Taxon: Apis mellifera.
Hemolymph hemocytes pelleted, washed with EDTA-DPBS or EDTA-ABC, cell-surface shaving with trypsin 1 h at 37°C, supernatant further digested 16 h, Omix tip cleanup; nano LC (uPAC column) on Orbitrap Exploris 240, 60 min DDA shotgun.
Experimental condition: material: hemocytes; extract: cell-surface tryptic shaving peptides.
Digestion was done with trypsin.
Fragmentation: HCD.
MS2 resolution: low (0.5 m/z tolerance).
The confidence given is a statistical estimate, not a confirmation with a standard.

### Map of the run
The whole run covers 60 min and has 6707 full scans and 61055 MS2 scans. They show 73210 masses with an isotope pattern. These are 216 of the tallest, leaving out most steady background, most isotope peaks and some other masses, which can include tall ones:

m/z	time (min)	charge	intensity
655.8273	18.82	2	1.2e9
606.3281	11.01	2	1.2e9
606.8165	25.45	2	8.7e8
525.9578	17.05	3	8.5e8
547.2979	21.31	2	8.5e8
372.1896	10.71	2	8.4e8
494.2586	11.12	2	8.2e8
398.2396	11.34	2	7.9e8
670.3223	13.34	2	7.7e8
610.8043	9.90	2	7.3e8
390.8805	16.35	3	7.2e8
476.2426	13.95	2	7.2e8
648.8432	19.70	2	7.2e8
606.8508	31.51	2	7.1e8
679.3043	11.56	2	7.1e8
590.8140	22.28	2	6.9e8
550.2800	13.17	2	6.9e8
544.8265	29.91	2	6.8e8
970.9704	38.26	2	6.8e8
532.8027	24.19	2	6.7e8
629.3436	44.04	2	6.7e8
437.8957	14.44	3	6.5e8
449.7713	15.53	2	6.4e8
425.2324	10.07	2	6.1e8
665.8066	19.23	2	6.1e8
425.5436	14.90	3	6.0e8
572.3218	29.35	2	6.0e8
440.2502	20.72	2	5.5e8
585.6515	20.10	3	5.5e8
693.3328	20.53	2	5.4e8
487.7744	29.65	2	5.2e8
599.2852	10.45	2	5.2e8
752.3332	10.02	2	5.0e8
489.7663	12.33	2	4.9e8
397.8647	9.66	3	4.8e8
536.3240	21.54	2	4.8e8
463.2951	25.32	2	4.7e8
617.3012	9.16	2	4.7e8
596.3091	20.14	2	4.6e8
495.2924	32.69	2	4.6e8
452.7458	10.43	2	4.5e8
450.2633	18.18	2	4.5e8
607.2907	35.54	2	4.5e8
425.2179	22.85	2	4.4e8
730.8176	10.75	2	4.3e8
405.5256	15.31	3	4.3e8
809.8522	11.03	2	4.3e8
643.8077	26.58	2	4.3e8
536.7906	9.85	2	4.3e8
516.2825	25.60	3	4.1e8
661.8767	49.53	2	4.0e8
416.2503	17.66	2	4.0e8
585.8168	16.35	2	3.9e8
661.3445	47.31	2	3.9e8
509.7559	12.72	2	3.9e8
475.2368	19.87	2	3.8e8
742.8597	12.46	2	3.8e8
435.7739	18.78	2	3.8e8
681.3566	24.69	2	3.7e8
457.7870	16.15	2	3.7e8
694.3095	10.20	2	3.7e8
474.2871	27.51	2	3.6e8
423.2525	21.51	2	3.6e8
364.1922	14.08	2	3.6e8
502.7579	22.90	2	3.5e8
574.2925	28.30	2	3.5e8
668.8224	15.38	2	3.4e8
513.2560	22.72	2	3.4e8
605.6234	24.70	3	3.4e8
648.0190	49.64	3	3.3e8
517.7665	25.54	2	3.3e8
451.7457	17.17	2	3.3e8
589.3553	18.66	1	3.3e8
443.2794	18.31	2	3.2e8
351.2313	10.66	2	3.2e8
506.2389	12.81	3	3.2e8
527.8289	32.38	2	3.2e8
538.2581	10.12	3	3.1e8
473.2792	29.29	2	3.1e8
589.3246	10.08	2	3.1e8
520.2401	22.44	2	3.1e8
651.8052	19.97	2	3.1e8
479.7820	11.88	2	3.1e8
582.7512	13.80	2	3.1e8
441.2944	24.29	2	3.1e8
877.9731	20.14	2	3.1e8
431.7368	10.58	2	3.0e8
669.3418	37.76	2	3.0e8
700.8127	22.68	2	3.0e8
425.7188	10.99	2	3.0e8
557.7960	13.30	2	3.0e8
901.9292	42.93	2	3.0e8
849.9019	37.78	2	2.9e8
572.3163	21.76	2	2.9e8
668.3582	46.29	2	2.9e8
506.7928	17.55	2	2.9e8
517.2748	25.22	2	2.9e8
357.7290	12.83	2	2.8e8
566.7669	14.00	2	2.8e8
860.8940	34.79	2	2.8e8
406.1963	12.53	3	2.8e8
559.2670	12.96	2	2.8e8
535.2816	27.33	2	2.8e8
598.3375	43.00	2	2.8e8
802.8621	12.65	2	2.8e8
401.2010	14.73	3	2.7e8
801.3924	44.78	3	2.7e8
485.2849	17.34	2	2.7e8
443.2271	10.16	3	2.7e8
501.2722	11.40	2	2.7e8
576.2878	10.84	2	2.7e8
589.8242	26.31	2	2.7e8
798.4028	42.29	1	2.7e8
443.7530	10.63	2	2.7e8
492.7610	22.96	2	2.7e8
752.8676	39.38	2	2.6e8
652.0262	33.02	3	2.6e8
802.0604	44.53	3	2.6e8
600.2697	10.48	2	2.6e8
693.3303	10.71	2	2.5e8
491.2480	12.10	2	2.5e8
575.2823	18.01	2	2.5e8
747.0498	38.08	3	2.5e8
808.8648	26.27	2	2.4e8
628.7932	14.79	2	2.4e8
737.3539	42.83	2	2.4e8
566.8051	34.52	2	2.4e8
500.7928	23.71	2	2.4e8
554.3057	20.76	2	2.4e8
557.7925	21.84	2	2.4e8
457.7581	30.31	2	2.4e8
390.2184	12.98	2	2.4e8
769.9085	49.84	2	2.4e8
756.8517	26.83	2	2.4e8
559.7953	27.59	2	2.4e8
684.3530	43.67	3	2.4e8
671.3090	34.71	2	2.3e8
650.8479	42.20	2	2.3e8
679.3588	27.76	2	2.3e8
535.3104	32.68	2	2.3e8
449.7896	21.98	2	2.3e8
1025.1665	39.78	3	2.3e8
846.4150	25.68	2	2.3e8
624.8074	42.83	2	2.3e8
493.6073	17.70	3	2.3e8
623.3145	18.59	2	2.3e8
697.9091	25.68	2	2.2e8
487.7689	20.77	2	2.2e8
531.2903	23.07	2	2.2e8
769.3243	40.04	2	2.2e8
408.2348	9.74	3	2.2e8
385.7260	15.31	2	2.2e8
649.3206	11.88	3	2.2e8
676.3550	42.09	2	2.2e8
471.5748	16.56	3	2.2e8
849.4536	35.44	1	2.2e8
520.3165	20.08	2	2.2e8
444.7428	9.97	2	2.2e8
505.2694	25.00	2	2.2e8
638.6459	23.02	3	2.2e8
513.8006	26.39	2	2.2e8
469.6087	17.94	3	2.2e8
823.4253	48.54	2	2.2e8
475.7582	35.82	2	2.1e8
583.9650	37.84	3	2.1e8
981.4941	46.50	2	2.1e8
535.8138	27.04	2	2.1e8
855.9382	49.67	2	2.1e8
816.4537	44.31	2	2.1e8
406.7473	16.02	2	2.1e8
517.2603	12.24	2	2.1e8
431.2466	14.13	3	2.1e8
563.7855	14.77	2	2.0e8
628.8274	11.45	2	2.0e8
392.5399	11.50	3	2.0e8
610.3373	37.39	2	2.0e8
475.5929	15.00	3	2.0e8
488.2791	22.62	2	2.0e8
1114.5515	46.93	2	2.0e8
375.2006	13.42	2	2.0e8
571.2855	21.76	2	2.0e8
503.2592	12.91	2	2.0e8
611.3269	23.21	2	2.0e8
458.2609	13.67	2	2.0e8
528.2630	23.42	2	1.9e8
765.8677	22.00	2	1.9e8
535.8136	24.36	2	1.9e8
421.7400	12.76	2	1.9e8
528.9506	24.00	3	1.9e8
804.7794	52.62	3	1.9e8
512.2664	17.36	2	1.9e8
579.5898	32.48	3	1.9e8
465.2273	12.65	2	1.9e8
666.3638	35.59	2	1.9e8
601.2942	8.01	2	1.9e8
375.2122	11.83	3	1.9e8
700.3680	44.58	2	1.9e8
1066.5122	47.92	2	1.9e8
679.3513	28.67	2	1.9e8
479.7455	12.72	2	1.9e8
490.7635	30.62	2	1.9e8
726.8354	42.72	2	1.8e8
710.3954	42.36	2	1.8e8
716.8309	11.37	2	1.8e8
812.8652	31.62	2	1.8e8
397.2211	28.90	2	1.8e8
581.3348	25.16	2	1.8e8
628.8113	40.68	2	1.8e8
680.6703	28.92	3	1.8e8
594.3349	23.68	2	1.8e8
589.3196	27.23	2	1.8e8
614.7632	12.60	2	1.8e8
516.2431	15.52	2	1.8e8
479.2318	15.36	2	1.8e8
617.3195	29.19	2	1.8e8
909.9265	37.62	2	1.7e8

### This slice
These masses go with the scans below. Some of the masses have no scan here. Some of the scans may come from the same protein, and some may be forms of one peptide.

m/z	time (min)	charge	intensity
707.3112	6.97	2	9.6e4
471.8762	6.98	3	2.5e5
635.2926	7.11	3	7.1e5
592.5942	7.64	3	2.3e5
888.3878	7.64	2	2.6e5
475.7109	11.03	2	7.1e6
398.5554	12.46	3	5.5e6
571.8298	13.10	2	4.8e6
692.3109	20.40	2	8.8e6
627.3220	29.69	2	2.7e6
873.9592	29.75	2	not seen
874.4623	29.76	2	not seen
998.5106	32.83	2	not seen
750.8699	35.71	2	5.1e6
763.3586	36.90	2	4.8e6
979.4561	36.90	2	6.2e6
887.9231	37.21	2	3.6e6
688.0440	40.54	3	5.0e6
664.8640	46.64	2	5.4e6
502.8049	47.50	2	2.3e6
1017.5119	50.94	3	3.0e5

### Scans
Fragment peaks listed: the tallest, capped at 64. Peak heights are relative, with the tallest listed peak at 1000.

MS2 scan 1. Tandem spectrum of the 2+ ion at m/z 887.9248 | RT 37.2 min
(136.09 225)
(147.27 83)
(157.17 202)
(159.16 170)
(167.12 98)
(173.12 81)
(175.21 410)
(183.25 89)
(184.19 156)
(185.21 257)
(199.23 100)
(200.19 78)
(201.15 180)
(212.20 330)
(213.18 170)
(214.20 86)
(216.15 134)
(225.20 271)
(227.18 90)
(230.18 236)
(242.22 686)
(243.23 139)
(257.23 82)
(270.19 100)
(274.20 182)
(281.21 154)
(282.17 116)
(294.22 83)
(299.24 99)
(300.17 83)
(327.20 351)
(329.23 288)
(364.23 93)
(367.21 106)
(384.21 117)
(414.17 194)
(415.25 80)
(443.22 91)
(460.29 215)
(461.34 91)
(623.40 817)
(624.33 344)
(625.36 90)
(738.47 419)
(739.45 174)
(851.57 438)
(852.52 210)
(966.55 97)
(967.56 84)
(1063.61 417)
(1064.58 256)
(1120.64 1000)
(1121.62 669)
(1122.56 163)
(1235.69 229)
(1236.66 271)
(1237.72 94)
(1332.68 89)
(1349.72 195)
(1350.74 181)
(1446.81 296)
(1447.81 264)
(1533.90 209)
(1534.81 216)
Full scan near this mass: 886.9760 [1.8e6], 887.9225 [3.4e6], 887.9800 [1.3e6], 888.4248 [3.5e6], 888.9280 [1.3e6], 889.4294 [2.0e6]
Suggested sequence: LQSPNDGPDIDYWVR, probability 0.99
From: Carboxypeptidase Q (410148, A0A7M7R4H0)
Fragment assignments:
m/z 175.21: y1+
m/z 274.20: y2+
m/z 460.29: y3+
m/z 623.40: y4+
m/z 738.47: y5+
m/z 851.57: y6+
m/z 966.55: y7+
m/z 1063.61: y8+
m/z 1120.64: y9+
m/z 1235.69: y10+
m/z 1349.72: y11+
m/z 1446.81: y12+
m/z 1533.90: y13+
m/z 242.22: b2+
m/z 329.23: b3+
m/z 157.17: y1-H2O+
m/z 257.23: y2-NH3+
m/z 1332.68: y11-NH3+
m/z 225.20: b2-NH3+
m/z 136.09: immonium Y
m/z 159.16: immonium W
m/z 461.34: y3+ isotope
m/z 624.33: y4+ isotope
m/z 739.45: y5+ isotope
m/z 852.52: y6+ isotope
m/z 1064.58: y8+ isotope
m/z 1121.62: y9+ isotope
m/z 1350.74: y11+ isotope
m/z 1447.81: y12+ isotope
m/z 1534.81: y13+ isotope

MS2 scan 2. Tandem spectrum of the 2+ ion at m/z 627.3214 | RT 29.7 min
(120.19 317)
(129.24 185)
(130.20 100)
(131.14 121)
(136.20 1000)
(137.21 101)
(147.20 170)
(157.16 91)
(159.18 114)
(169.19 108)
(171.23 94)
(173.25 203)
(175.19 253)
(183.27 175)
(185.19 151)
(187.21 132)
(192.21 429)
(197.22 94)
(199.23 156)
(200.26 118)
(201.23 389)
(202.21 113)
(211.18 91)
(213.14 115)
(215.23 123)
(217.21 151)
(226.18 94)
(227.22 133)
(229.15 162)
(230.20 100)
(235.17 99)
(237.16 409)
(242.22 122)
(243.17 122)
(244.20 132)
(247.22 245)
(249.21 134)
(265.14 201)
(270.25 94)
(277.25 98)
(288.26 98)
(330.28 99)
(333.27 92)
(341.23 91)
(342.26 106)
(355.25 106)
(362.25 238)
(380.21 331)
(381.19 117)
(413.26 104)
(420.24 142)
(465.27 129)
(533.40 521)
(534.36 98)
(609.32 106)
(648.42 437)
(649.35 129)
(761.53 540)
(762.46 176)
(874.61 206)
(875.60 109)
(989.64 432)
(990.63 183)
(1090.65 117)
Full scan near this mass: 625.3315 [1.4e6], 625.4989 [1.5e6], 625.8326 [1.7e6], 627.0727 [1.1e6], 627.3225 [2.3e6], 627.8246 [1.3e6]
Suggested sequence: YTDIIDLSGTR, probability 0.99
From: UDP-glucuronosyltransferase (LOC727593, A0A7M7INZ9)
Fragment assignments:
m/z 175.19: y1+
m/z 333.27: y3+
m/z 420.24: y4+
m/z 533.40: y5+
m/z 648.42: y6+
m/z 761.53: y7+
m/z 874.61: y8+
m/z 989.64: y9+
m/z 1090.65: y10+
m/z 265.14: b2+
m/z 380.21: b3+
m/z 157.16: y1-H2O+
m/z 247.22: b2-H2O+
m/z 362.25: b3-H2O+
m/z 237.16: a2+
m/z 465.27: a4+
m/z 381.19: b3+ isotope
m/z 534.36: y5+ isotope
m/z 649.35: y6+ isotope
m/z 762.46: y7+ isotope
m/z 875.60: y8+ isotope
m/z 990.63: y9+ isotope

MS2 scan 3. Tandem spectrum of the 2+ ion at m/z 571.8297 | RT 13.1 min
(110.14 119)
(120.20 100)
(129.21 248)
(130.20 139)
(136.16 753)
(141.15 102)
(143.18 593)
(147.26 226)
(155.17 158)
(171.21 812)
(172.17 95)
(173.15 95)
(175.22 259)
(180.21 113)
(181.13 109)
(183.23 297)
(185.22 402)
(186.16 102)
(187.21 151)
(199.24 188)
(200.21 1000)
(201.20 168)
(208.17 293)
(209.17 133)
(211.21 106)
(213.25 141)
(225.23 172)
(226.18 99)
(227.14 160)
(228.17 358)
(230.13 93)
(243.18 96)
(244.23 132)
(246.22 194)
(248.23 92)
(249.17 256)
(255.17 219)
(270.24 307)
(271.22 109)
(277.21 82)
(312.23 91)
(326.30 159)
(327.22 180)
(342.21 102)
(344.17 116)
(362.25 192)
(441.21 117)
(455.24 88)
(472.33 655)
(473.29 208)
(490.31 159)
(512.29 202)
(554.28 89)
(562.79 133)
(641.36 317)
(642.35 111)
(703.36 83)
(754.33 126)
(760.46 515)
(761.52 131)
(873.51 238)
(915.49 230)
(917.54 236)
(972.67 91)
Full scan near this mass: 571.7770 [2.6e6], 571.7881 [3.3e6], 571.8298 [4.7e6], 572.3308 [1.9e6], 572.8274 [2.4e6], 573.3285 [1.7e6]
Suggested sequence: AVVIGNVQNTK, probability 0.99
From: Probable methylcrotonoyl-CoA carboxylase beta chain, mitochondrial (410554, A0A7M7R793)
Fragment assignments:
m/z 147.26: y1+
m/z 248.23: y2+
m/z 362.25: y3+
m/z 490.31: y4+
m/z 703.36: y6+
m/z 760.46: y7+
m/z 873.51: y8+
m/z 972.67: y9+
m/z 171.21: b2+
m/z 270.24: b3+
m/z 472.33: y4-H2O+
m/z 143.18: a2+
m/z 562.79: prec-H2O++
m/z 761.52: y7+ isotope

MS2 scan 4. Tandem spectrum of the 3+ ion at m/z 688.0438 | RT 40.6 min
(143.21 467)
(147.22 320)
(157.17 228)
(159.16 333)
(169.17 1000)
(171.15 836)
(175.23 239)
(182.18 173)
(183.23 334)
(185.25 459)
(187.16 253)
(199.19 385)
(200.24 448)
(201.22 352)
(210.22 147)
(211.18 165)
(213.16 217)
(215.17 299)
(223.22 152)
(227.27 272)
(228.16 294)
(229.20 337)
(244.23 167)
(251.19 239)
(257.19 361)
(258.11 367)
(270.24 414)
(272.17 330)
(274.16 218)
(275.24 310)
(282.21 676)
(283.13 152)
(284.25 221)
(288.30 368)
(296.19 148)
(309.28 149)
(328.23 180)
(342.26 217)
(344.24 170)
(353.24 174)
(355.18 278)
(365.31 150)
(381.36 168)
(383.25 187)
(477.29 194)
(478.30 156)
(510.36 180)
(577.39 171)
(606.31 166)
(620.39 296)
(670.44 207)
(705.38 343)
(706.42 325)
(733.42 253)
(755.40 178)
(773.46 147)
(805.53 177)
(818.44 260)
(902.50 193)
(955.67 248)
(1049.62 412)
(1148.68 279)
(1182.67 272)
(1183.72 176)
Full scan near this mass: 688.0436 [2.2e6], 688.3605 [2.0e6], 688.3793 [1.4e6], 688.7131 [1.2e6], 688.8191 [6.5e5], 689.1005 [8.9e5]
Suggested sequence: AVTPAIVEVGGIHIVESDQK, probability 0.99
From: UDP-glucuronosyltransferase (LOC727593, A0A7M7INZ9)
Fragment assignments:
m/z 147.22: y1+
m/z 275.24: y2+
m/z 477.29: y4+
m/z 606.31: y5+
m/z 705.38: y6+
m/z 353.24: y6++
m/z 818.44: y7+
m/z 1182.67: y11+
m/z 755.40: y14++
m/z 171.15: b2+
m/z 272.17: b3+
m/z 257.19: y2-H2O+
m/z 670.44: b14-H2O++
m/z 143.21: a2+
m/z 244.23: a3+
m/z 1183.72: y11+ isotope

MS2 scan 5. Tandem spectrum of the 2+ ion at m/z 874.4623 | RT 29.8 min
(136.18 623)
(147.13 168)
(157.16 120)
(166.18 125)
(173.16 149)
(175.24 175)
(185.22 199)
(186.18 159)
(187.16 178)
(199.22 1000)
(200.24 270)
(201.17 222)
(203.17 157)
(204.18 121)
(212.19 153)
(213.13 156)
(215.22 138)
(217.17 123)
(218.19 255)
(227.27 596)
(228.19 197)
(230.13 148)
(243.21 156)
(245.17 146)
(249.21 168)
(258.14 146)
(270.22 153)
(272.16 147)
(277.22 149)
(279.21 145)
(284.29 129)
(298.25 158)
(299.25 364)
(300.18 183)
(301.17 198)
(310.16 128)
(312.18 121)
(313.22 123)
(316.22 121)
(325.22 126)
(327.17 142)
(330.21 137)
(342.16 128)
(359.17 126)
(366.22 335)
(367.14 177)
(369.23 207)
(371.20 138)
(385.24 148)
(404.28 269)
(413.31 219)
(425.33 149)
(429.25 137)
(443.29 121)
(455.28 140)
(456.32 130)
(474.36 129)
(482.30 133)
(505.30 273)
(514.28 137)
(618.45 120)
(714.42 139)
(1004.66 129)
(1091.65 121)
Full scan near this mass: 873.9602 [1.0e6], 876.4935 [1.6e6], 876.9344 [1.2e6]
Suggested sequence: IIANDESGDLTITSVAK picked at isotope +1, probability 0.99
From: BUD13 homolog (LOC408712, A0A7M7R4S3)
Fragment assignments:
m/z 147.13: y1+
m/z 218.19: y2+
m/z 404.28: y4+
m/z 505.30: y5+
m/z 618.45: y6+
m/z 474.36: y9++
m/z 1004.66: y10+
m/z 1091.65: y11+
m/z 227.27: b2+
m/z 298.25: b3+
m/z 299.25: y3-H2O+
m/z 199.22: a2+
m/z 270.22: a3+

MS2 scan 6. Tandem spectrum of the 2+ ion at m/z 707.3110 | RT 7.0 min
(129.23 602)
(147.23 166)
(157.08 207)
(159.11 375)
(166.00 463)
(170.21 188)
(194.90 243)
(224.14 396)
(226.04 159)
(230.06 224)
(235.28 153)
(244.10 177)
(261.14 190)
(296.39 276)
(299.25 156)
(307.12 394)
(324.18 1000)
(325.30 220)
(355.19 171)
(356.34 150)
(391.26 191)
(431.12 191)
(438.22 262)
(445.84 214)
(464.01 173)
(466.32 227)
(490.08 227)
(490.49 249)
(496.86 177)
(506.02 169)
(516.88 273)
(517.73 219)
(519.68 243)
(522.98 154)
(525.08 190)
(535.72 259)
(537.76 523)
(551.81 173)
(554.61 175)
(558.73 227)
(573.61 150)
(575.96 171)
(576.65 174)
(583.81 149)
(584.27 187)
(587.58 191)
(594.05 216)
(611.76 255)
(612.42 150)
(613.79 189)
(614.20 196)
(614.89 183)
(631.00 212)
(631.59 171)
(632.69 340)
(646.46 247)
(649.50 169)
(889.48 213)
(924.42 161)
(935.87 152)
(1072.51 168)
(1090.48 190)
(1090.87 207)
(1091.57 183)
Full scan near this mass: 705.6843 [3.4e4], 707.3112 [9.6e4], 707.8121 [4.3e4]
Suggested sequence: WHNSNEGVNDNK, probability 0.99
From: Apoptotic chromatin condensation inducer in the nucleus (100578161, A0A7M7H482)
Fragment assignments:
m/z 147.23: y1+
m/z 261.14: y2+
m/z 490.49: y4+
m/z 646.46: y6+
m/z 889.48: y8+
m/z 1090.48: y10+
m/z 324.18: b2+
m/z 438.22: b3+
m/z 525.08: b4+
m/z 924.42: b8+
m/z 129.23: y1-H2O+
m/z 244.10: y2-NH3+
m/z 1072.51: y10-H2O+

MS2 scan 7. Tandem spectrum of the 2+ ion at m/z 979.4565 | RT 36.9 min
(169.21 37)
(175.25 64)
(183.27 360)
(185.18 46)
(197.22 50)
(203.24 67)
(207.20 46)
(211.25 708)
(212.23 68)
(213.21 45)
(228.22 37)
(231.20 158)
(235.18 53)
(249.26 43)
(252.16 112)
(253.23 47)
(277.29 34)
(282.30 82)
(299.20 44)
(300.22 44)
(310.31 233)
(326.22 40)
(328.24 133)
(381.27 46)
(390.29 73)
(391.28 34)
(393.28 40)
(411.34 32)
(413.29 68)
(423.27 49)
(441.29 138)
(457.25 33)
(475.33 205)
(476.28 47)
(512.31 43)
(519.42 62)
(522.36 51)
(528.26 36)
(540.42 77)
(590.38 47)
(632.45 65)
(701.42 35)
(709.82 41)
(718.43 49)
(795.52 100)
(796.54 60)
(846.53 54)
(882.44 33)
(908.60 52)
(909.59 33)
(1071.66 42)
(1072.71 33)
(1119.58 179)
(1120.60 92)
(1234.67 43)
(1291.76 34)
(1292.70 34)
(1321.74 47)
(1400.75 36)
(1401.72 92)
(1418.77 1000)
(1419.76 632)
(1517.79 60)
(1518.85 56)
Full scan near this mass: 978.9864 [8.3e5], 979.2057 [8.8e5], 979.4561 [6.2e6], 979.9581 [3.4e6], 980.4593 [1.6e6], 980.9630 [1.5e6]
Suggested sequence: TEPLVPSDSWQQDWNR, probability 0.99
From: Apoptotic chromatin condensation inducer in the nucleus (100578161, A0A7M7H482)
Fragment assignments:
m/z 175.25: y1+
m/z 475.33: y3+
m/z 590.38: y4+
m/z 718.43: y5+
m/z 846.53: y6+
m/z 1119.58: y8+
m/z 1234.67: y9+
m/z 1321.74: y10+
m/z 1418.77: y11+
m/z 1517.79: y12+
m/z 231.20: b2+
m/z 328.24: b3+
m/z 441.29: b4+
m/z 540.42: b5+
m/z 457.25: y3-H2O+
m/z 701.42: y5-NH3+
m/z 1400.75: y11-H2O+
m/z 1401.72: y11-NH3+
m/z 310.31: b3-H2O+
m/z 423.27: b4-H2O+
m/z 522.36: b5-H2O+
m/z 908.60: b9-H2O+
m/z 203.24: a2+
m/z 300.22: a3+
m/z 413.29: a4+
m/z 512.31: a5+
m/z 476.28: y3+ isotope
m/z 909.59: b9-H2O+ isotope
m/z 1120.60: y8+ isotope
m/z 1419.76: y11+ isotope
m/z 1518.85: y12+ isotope

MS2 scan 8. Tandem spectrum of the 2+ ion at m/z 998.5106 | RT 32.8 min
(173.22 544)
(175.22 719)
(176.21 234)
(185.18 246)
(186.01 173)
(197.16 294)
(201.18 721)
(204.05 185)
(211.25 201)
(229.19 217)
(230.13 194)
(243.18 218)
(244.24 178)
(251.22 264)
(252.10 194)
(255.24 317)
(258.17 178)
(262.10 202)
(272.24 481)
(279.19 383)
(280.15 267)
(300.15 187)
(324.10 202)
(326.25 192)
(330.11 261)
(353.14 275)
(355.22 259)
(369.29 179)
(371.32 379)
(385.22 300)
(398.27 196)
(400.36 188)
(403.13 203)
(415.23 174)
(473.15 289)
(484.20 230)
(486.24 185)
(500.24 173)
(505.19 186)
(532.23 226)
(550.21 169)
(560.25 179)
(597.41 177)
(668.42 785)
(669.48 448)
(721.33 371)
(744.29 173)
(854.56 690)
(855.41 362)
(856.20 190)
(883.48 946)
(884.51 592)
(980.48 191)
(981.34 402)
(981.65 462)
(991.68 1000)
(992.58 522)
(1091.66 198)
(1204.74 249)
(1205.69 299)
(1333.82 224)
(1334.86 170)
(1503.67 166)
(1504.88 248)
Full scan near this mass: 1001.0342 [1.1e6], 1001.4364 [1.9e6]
Suggested sequence: SLEYGLENVHGEPVTVPR, probability 0.99
From: Carboxypeptidase Q (410148, A0A7M7R4H0)
Fragment assignments:
m/z 175.22: y1+
m/z 272.24: y2+
m/z 371.32: y3+
m/z 668.42: y6+
m/z 854.56: y8+
m/z 991.68: y9+
m/z 1204.74: y11+
m/z 1333.82: y12+
m/z 201.18: b2+
m/z 330.11: b3+
m/z 550.21: b5+
m/z 255.24: y2-NH3+
m/z 532.23: b5-H2O+
m/z 173.22: a2+
m/z 669.48: y6+ isotope
m/z 855.41: y8+ isotope
m/z 992.58: y9+ isotope
m/z 1334.86: y12+ isotope

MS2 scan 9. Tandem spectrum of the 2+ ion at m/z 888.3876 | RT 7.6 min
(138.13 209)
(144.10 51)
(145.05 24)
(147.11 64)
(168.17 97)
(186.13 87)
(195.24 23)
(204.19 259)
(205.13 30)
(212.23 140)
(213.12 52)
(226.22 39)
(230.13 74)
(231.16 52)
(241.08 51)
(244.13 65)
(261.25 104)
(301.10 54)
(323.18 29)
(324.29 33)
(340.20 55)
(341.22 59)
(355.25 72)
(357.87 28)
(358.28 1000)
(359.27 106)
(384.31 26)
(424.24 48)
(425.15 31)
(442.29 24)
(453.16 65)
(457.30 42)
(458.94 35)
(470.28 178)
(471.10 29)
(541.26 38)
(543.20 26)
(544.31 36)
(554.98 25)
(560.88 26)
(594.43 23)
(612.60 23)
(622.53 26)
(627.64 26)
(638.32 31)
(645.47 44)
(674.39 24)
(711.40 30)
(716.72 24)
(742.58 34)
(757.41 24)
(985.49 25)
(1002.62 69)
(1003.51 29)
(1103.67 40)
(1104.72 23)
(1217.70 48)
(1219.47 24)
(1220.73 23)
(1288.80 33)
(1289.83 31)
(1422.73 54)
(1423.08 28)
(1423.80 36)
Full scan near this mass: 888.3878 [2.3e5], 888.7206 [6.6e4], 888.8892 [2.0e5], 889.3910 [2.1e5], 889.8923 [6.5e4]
Suggested sequence: EENDANTNNETSVPNK, probability 0.99
From: Apoptotic chromatin condensation inducer in the nucleus (100578161, A0A7M7H482)
Fragment assignments:
m/z 147.11: y1+
m/z 261.25: y2+
m/z 358.28: y3+
m/z 457.30: y4+
m/z 544.31: y5+
m/z 645.47: y6+
m/z 1103.67: y10+
m/z 1217.70: y11+
m/z 1288.80: y12+
m/z 244.13: y2-NH3+
m/z 340.20: y3-H2O+
m/z 341.22: y3-NH3+
m/z 241.08: b2-H2O+
m/z 355.25: b3-H2O+
m/z 470.28: b4-H2O+
m/z 541.26: b5-H2O+
m/z 757.41: b7-NH3+
m/z 359.27: y3+ isotope
m/z 471.10: b4-H2O+ isotope
m/z 1104.72: y10+ isotope
m/z 1289.83: y12+ isotope

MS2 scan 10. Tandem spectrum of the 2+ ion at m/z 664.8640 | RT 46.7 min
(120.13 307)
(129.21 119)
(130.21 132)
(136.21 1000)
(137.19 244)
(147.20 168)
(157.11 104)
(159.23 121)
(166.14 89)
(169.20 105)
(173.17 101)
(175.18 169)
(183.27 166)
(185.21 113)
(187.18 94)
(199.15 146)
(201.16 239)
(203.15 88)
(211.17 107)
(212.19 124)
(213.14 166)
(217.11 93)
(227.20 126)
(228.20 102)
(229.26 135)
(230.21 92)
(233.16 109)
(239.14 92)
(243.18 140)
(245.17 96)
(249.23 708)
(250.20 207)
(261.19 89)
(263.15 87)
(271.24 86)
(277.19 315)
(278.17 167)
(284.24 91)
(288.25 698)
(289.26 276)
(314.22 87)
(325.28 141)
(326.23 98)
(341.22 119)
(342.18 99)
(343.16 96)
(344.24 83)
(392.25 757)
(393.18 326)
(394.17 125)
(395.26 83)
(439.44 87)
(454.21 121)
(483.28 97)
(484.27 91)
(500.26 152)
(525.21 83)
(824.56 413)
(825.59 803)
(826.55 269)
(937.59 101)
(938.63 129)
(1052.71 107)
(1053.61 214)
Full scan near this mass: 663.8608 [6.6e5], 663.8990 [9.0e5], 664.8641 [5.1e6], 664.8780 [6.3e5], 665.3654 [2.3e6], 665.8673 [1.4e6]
Suggested sequence: YLDLPNLPDIR, probability 0.99
From: UDP-glucuronosyltransferase (LOC727593, A0A7M7INZ9)
Fragment assignments:
m/z 175.18: y1+
m/z 288.25: y2+
m/z 500.26: y4+
m/z 824.56: y7+
m/z 937.59: y8+
m/z 1052.71: y9+
m/z 277.19: b2+
m/z 392.25: b3+
m/z 157.11: y1-H2O+
m/z 271.24: y2-NH3+
m/z 483.28: y4-NH3+
m/z 249.23: a2+

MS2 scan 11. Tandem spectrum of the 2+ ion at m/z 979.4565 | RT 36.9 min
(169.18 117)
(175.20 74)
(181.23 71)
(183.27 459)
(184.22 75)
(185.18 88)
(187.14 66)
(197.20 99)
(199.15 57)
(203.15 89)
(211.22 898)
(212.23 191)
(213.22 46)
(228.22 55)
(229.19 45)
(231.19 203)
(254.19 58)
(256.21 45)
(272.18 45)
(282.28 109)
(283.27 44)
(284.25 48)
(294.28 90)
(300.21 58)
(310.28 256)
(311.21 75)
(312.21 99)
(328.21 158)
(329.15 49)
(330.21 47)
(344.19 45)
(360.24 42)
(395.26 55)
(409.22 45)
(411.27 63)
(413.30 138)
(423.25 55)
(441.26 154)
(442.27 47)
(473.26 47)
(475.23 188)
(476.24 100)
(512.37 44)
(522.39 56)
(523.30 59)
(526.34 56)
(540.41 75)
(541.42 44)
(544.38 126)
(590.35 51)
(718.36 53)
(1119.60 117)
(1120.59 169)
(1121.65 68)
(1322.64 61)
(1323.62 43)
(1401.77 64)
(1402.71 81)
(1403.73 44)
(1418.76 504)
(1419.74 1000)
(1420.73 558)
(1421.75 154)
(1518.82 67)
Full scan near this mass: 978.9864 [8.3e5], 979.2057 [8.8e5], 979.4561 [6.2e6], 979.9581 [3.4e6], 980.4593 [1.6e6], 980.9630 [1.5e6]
The same precursor as scan 7 and at about the same time. Shared peaks include scan 7's b4+, b5+, y1+, y3+, y4+, y5+, y8+ and y11+.
Suggested sequence: TEPLVPSDSWQQDWNR, probability 0.99
From: Apoptotic chromatin condensation inducer in the nucleus (100578161, A0A7M7H482)
Fragment assignments:
m/z 175.20: y1+
m/z 475.23: y3+
m/z 590.35: y4+
m/z 718.36: y5+
m/z 1119.60: y8+
m/z 1418.76: y11+
m/z 231.19: b2+
m/z 328.21: b3+
m/z 441.26: b4+
m/z 540.41: b5+
m/z 272.18: y2-NH3+
m/z 310.28: b3-H2O+
m/z 423.25: b4-H2O+
m/z 522.39: b5-H2O+
m/z 523.30: b5-NH3+
m/z 203.15: a2+
m/z 300.21: a3+
m/z 413.30: a4+
m/z 512.37: a5+
m/z 442.27: b4+ isotope

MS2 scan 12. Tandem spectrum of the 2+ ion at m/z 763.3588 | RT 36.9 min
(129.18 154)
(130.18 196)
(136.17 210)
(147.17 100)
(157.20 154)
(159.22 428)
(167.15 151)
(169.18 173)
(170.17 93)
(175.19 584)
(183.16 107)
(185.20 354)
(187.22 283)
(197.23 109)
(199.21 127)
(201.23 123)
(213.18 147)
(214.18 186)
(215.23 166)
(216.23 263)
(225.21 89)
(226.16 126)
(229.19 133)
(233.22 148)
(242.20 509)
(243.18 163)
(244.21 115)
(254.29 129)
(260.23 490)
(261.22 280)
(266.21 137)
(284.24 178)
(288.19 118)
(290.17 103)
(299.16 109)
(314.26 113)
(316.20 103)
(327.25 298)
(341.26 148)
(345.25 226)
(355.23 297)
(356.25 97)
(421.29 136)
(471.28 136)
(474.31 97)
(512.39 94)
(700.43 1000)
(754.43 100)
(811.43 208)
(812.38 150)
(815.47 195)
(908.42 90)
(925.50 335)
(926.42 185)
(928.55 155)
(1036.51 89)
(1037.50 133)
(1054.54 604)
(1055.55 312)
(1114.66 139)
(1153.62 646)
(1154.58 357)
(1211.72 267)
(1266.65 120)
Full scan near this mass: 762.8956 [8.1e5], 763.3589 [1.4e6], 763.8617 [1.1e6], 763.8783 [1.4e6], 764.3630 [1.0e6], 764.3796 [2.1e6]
Suggested sequence: TGTIVENGFWMDR, probability 0.99
From: Apoptotic chromatin condensation inducer in the nucleus (100578161, A0A7M7H482)
Fragment assignments:
m/z 175.19: y1+
m/z 290.17: y2+
m/z 421.29: y3+
m/z 811.43: y6+
m/z 925.50: y7+
m/z 1054.54: y8+
m/z 1153.62: y9+
m/z 1266.65: y10+
m/z 260.23: b3+
m/z 157.20: y1-H2O+
m/z 908.42: y7-NH3+
m/z 1036.51: y8-H2O+
m/z 1037.50: y8-NH3+
m/z 242.20: b3-H2O+
m/z 355.23: b4-H2O+
m/z 345.25: a4+
m/z 159.22: immonium W
m/z 356.25: b4-H2O+ isotope
m/z 926.42: y7+ isotope
m/z 1055.55: y8+ isotope
m/z 1154.58: y9+ isotope

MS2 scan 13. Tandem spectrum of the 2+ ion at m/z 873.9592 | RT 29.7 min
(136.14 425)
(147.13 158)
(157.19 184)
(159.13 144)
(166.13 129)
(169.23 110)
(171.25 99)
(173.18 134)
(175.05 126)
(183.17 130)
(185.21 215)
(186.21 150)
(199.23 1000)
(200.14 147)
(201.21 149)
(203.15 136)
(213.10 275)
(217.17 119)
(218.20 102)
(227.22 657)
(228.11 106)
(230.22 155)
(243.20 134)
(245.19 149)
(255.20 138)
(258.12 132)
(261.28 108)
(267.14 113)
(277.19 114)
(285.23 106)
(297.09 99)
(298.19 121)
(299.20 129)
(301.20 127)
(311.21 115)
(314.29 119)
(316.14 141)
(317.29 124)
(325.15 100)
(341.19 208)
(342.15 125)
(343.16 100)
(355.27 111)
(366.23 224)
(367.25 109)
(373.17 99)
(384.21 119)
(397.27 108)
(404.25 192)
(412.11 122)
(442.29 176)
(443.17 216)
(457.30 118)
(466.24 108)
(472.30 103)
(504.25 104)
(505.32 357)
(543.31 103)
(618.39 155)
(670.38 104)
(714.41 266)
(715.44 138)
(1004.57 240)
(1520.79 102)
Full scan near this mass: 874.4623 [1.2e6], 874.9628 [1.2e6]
Suggested sequence: IIANDESGDLTITSVAK, probability 0.99
From: BUD13 homolog (LOC408712, A0A7M7R4S3)
Fragment assignments:
m/z 147.13: y1+
m/z 218.20: y2+
m/z 404.25: y4+
m/z 505.32: y5+
m/z 618.39: y6+
m/z 1004.57: y10+
m/z 1520.79: y15+
m/z 227.22: b2+
m/z 298.19: b3+
m/z 201.21: y2-NH3+
m/z 299.20: y3-H2O+
m/z 199.23: a2+
m/z 384.21: a4+

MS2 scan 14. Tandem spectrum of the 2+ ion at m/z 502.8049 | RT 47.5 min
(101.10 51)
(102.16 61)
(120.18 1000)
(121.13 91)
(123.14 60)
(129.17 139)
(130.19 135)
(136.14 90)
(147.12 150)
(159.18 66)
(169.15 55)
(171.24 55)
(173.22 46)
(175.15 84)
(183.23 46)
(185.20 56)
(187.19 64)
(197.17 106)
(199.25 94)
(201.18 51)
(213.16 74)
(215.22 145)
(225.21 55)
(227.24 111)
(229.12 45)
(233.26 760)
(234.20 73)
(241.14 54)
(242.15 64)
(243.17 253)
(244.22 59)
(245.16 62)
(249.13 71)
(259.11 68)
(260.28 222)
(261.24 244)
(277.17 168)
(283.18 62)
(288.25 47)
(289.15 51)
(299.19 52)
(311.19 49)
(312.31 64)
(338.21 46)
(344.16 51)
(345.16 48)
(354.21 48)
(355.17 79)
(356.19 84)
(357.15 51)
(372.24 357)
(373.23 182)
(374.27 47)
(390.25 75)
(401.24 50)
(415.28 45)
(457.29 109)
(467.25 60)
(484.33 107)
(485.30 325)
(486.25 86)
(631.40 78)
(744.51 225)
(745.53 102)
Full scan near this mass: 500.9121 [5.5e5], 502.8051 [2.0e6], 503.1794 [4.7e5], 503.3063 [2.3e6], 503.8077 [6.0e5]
Suggested sequence: FILEEILK, probability 0.99
From: Carboxypeptidase Q (410148, A0A7M7R4H0)
Fragment assignments:
m/z 147.12: y1+
m/z 260.28: y2+
m/z 631.40: y5+
m/z 744.51: y6+
m/z 261.24: b2+
m/z 129.17: y1-H2O+
m/z 484.33: y4-H2O+
m/z 243.17: b2-H2O+
m/z 485.30: b4-H2O+
m/z 233.26: a2+
m/z 486.25: b4-H2O+ isotope

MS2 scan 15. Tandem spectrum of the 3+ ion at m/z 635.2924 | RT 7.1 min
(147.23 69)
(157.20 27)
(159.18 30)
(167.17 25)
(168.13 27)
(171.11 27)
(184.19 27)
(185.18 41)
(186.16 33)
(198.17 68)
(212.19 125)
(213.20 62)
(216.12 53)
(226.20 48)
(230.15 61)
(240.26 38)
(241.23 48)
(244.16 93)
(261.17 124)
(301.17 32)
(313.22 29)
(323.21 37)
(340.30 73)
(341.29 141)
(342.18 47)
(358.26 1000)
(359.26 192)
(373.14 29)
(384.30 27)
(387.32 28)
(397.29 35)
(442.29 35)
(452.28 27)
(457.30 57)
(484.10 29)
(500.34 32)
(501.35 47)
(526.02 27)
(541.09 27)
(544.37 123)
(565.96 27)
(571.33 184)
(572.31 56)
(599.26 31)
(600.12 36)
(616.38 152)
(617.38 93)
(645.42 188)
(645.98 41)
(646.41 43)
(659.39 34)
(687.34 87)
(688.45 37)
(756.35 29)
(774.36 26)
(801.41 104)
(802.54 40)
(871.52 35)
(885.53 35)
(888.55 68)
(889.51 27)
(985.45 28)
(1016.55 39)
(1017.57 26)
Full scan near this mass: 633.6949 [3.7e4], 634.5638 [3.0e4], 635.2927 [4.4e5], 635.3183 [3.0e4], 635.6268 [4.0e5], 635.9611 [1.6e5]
Compared with scan 9, the neutral mass is about 128.09 Da heavier. Recurring here: scan 9's y1+, y2+, y3+, y4+, y5+ and y6+.
Suggested sequence: KEENDANTNNETSVPNK, probability 0.99
From: Apoptotic chromatin condensation inducer in the nucleus (100578161, A0A7M7H482)
Fragment assignments:
m/z 147.23: y1+
m/z 261.17: y2+
m/z 358.26: y3+
m/z 457.30: y4+
m/z 544.37: y5+
m/z 645.42: y6+
m/z 387.32: b3+
m/z 501.35: b4+
m/z 616.38: b5+
m/z 687.34: b6+
m/z 801.41: b7+
m/z 1016.55: b9+
m/z 565.96: b10++
m/z 244.16: y2-NH3+
m/z 340.30: y3-H2O+
m/z 341.29: y3-NH3+
m/z 599.26: b5-NH3+
m/z 688.45: b6+ isotope
m/z 802.54: b7+ isotope
m/z 1017.57: b9+ isotope

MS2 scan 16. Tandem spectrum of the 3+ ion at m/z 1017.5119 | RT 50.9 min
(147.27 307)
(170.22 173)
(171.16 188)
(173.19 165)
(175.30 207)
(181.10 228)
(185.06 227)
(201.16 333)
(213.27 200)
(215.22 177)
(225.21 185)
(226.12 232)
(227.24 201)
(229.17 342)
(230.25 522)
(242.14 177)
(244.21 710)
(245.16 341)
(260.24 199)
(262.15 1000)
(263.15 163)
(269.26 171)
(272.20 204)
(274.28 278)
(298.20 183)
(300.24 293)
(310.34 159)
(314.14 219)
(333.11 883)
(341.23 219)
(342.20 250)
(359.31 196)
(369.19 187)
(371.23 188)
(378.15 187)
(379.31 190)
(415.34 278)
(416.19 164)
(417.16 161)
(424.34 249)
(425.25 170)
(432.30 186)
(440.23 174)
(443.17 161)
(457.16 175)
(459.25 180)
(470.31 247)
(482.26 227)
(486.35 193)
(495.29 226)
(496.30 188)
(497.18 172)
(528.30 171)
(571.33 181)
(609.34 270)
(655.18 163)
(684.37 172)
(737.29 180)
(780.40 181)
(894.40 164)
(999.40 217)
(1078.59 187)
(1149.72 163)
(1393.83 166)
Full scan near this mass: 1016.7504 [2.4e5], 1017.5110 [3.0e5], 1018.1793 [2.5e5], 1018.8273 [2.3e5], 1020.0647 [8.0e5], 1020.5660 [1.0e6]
Suggested sequence: NM[+15.9949]AVALDIDNINEDIVNTALDAVLHDPK picked at isotope +1, probability 0.90
From: UDP-glucuronosyltransferase (LOC727593, A0A7M7INZ9)
Fragment assignments:
m/z 147.27: y1+
m/z 244.21: y2+
m/z 359.31: y3+
m/z 496.30: y4+
m/z 609.34: y5+
m/z 894.40: y8+
m/z 1078.59: y10+
m/z 262.15: b2+
m/z 333.11: b3+
m/z 432.30: b4+
m/z 341.23: y3-H2O+
m/z 342.20: y3-NH3+

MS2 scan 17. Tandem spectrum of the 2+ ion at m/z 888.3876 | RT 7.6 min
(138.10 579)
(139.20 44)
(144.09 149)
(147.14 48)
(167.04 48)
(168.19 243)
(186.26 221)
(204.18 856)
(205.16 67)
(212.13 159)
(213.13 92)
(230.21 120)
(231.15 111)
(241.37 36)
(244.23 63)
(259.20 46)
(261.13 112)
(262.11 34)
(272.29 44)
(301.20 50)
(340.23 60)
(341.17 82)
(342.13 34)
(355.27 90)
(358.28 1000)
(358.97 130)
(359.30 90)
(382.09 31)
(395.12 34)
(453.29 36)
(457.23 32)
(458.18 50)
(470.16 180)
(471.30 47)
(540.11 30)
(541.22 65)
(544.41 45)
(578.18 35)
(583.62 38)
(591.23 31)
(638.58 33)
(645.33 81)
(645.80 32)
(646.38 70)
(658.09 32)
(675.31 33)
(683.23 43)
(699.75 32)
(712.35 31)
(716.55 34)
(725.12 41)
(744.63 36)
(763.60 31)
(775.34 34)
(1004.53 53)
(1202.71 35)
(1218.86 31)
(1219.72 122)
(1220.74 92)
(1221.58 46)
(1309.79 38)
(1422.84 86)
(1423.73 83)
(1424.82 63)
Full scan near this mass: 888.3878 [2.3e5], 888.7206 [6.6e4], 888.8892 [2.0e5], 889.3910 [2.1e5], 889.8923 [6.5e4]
The same precursor as scan 9 and at about the same time. Shared peaks include that scan's y1+, y2+, y3+, y4+, y5+ and y6+.
Suggested sequence: EENDANTNNETSVPNK, probability 0.90
From: Apoptotic chromatin condensation inducer in the nucleus (100578161, A0A7M7H482)
Fragment assignments:
m/z 147.14: y1+
m/z 261.13: y2+
m/z 358.28: y3+
m/z 457.23: y4+
m/z 544.41: y5+
m/z 645.33: y6+
m/z 259.20: b2+
m/z 244.23: y2-NH3+
m/z 340.23: y3-H2O+
m/z 341.17: y3-NH3+
m/z 355.27: b3-H2O+
m/z 470.16: b4-H2O+
m/z 541.22: b5-H2O+

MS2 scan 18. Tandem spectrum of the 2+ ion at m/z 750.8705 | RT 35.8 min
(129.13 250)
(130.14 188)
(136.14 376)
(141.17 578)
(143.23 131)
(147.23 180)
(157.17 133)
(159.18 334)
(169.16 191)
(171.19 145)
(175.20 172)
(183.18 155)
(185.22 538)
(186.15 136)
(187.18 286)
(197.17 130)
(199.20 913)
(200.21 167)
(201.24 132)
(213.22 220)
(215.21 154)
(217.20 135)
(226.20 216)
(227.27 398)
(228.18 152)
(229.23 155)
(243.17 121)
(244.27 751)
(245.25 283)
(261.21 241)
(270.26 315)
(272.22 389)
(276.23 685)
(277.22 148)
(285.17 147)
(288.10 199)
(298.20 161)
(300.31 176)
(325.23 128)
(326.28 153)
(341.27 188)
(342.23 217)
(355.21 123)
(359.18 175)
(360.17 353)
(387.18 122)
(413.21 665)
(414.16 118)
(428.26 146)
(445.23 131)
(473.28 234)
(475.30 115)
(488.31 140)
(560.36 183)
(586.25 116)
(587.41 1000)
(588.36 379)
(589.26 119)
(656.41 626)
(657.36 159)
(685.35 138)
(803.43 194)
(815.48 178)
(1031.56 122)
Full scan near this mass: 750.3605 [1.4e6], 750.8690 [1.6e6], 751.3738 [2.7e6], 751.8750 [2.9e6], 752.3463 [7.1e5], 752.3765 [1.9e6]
Suggested sequence: LWDDGVIDPVDTR, probability 0.90
From: Probable methylcrotonoyl-CoA carboxylase beta chain, mitochondrial (410554, A0A7M7R793)
Fragment assignments:
m/z 175.20: y1+
m/z 276.23: y2+
m/z 815.48: y7+
m/z 300.31: b2+
m/z 157.17: y1-H2O+
m/z 473.28: y4-NH3+
m/z 272.22: a2+
m/z 387.18: a3+
m/z 587.41: y5+ or b5+
m/z 685.35: y6-NH3+ or y12-H2O++
m/z 159.18: immonium W

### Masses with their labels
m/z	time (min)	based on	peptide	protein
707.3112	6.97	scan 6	WHNSNEGVNDNK	Apoptotic chromatin condensation inducer in the nucleus (A0A7M7H482)
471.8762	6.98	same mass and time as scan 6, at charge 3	WHNSNEGVNDNK	Apoptotic chromatin condensation inducer in the nucleus (A0A7M7H482)
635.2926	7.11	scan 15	KEENDANTNNETSVPNK	Apoptotic chromatin condensation inducer in the nucleus (A0A7M7H482)
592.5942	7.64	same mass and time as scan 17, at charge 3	EENDANTNNETSVPNK	Apoptotic chromatin condensation inducer in the nucleus (A0A7M7H482)
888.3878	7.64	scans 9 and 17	EENDANTNNETSVPNK	Apoptotic chromatin condensation inducer in the nucleus (A0A7M7H482)
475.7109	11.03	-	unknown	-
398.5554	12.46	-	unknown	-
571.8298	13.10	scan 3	AVVIGNVQNTK	Probable methylcrotonoyl-CoA carboxylase beta chain, mitochondrial (A0A7M7R793)
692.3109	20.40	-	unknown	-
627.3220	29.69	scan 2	YTDIIDLSGTR	UDP-glucuronosyltransferase (A0A7M7INZ9)
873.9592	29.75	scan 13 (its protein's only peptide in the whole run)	IIANDESGDLTITSVAK	BUD13 homolog (A0A7M7R4S3) (rests on one peptide)
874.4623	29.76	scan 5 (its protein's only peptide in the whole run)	IIANDESGDLTITSVAK picked at isotope +1	BUD13 homolog (A0A7M7R4S3) (rests on one peptide)
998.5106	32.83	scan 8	SLEYGLENVHGEPVTVPR	Carboxypeptidase Q (A0A7M7R4H0)
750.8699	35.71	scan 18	LWDDGVIDPVDTR	Probable methylcrotonoyl-CoA carboxylase beta chain, mitochondrial (A0A7M7R793)
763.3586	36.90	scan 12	TGTIVENGFWMDR	Apoptotic chromatin condensation inducer in the nucleus (A0A7M7H482)
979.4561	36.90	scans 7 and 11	TEPLVPSDSWQQDWNR	Apoptotic chromatin condensation inducer in the nucleus (A0A7M7H482)
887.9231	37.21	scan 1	LQSPNDGPDIDYWVR	Carboxypeptidase Q (A0A7M7R4H0)
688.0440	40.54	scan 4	AVTPAIVEVGGIHIVESDQK	UDP-glucuronosyltransferase (A0A7M7INZ9)
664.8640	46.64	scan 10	YLDLPNLPDIR	UDP-glucuronosyltransferase (A0A7M7INZ9)
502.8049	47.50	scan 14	FILEEILK	Carboxypeptidase Q (A0A7M7R4H0)
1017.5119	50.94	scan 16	NM[+15.9949]AVALDIDNINEDIVNTALDAVLHDPK picked at isotope +1	UDP-glucuronosyltransferase (A0A7M7INZ9)

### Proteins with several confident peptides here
- Scans 1, 8 and 14: 3 peptides of Carboxypeptidase Q (410148, A0A7M7R4H0). These scans cover residues 98-115, 386-393 and 403-417 of its 476 residues.
- Scans 2, 4, 10 and 16: 4 peptides of UDP-glucuronosyltransferase (LOC727593, A0A7M7INZ9). These scans cover residues 69-79, 225-235, 257-276 and 403-430 of its 523 residues.
- Scans 3 and 18: 2 peptides of Probable methylcrotonoyl-CoA carboxylase beta chain, mitochondrial (410554, A0A7M7R793). These scans cover residues 23-33 and 522-534 of its 559 residues.
- Scans 6, 7, 9, 11, 12, 15 and 17: 5 peptides of Apoptotic chromatin condensation inducer in the nucleus (100578161, A0A7M7H482). These scans cover residues 57-73, 145-156, 229-241 and 302-317 of its 451 residues.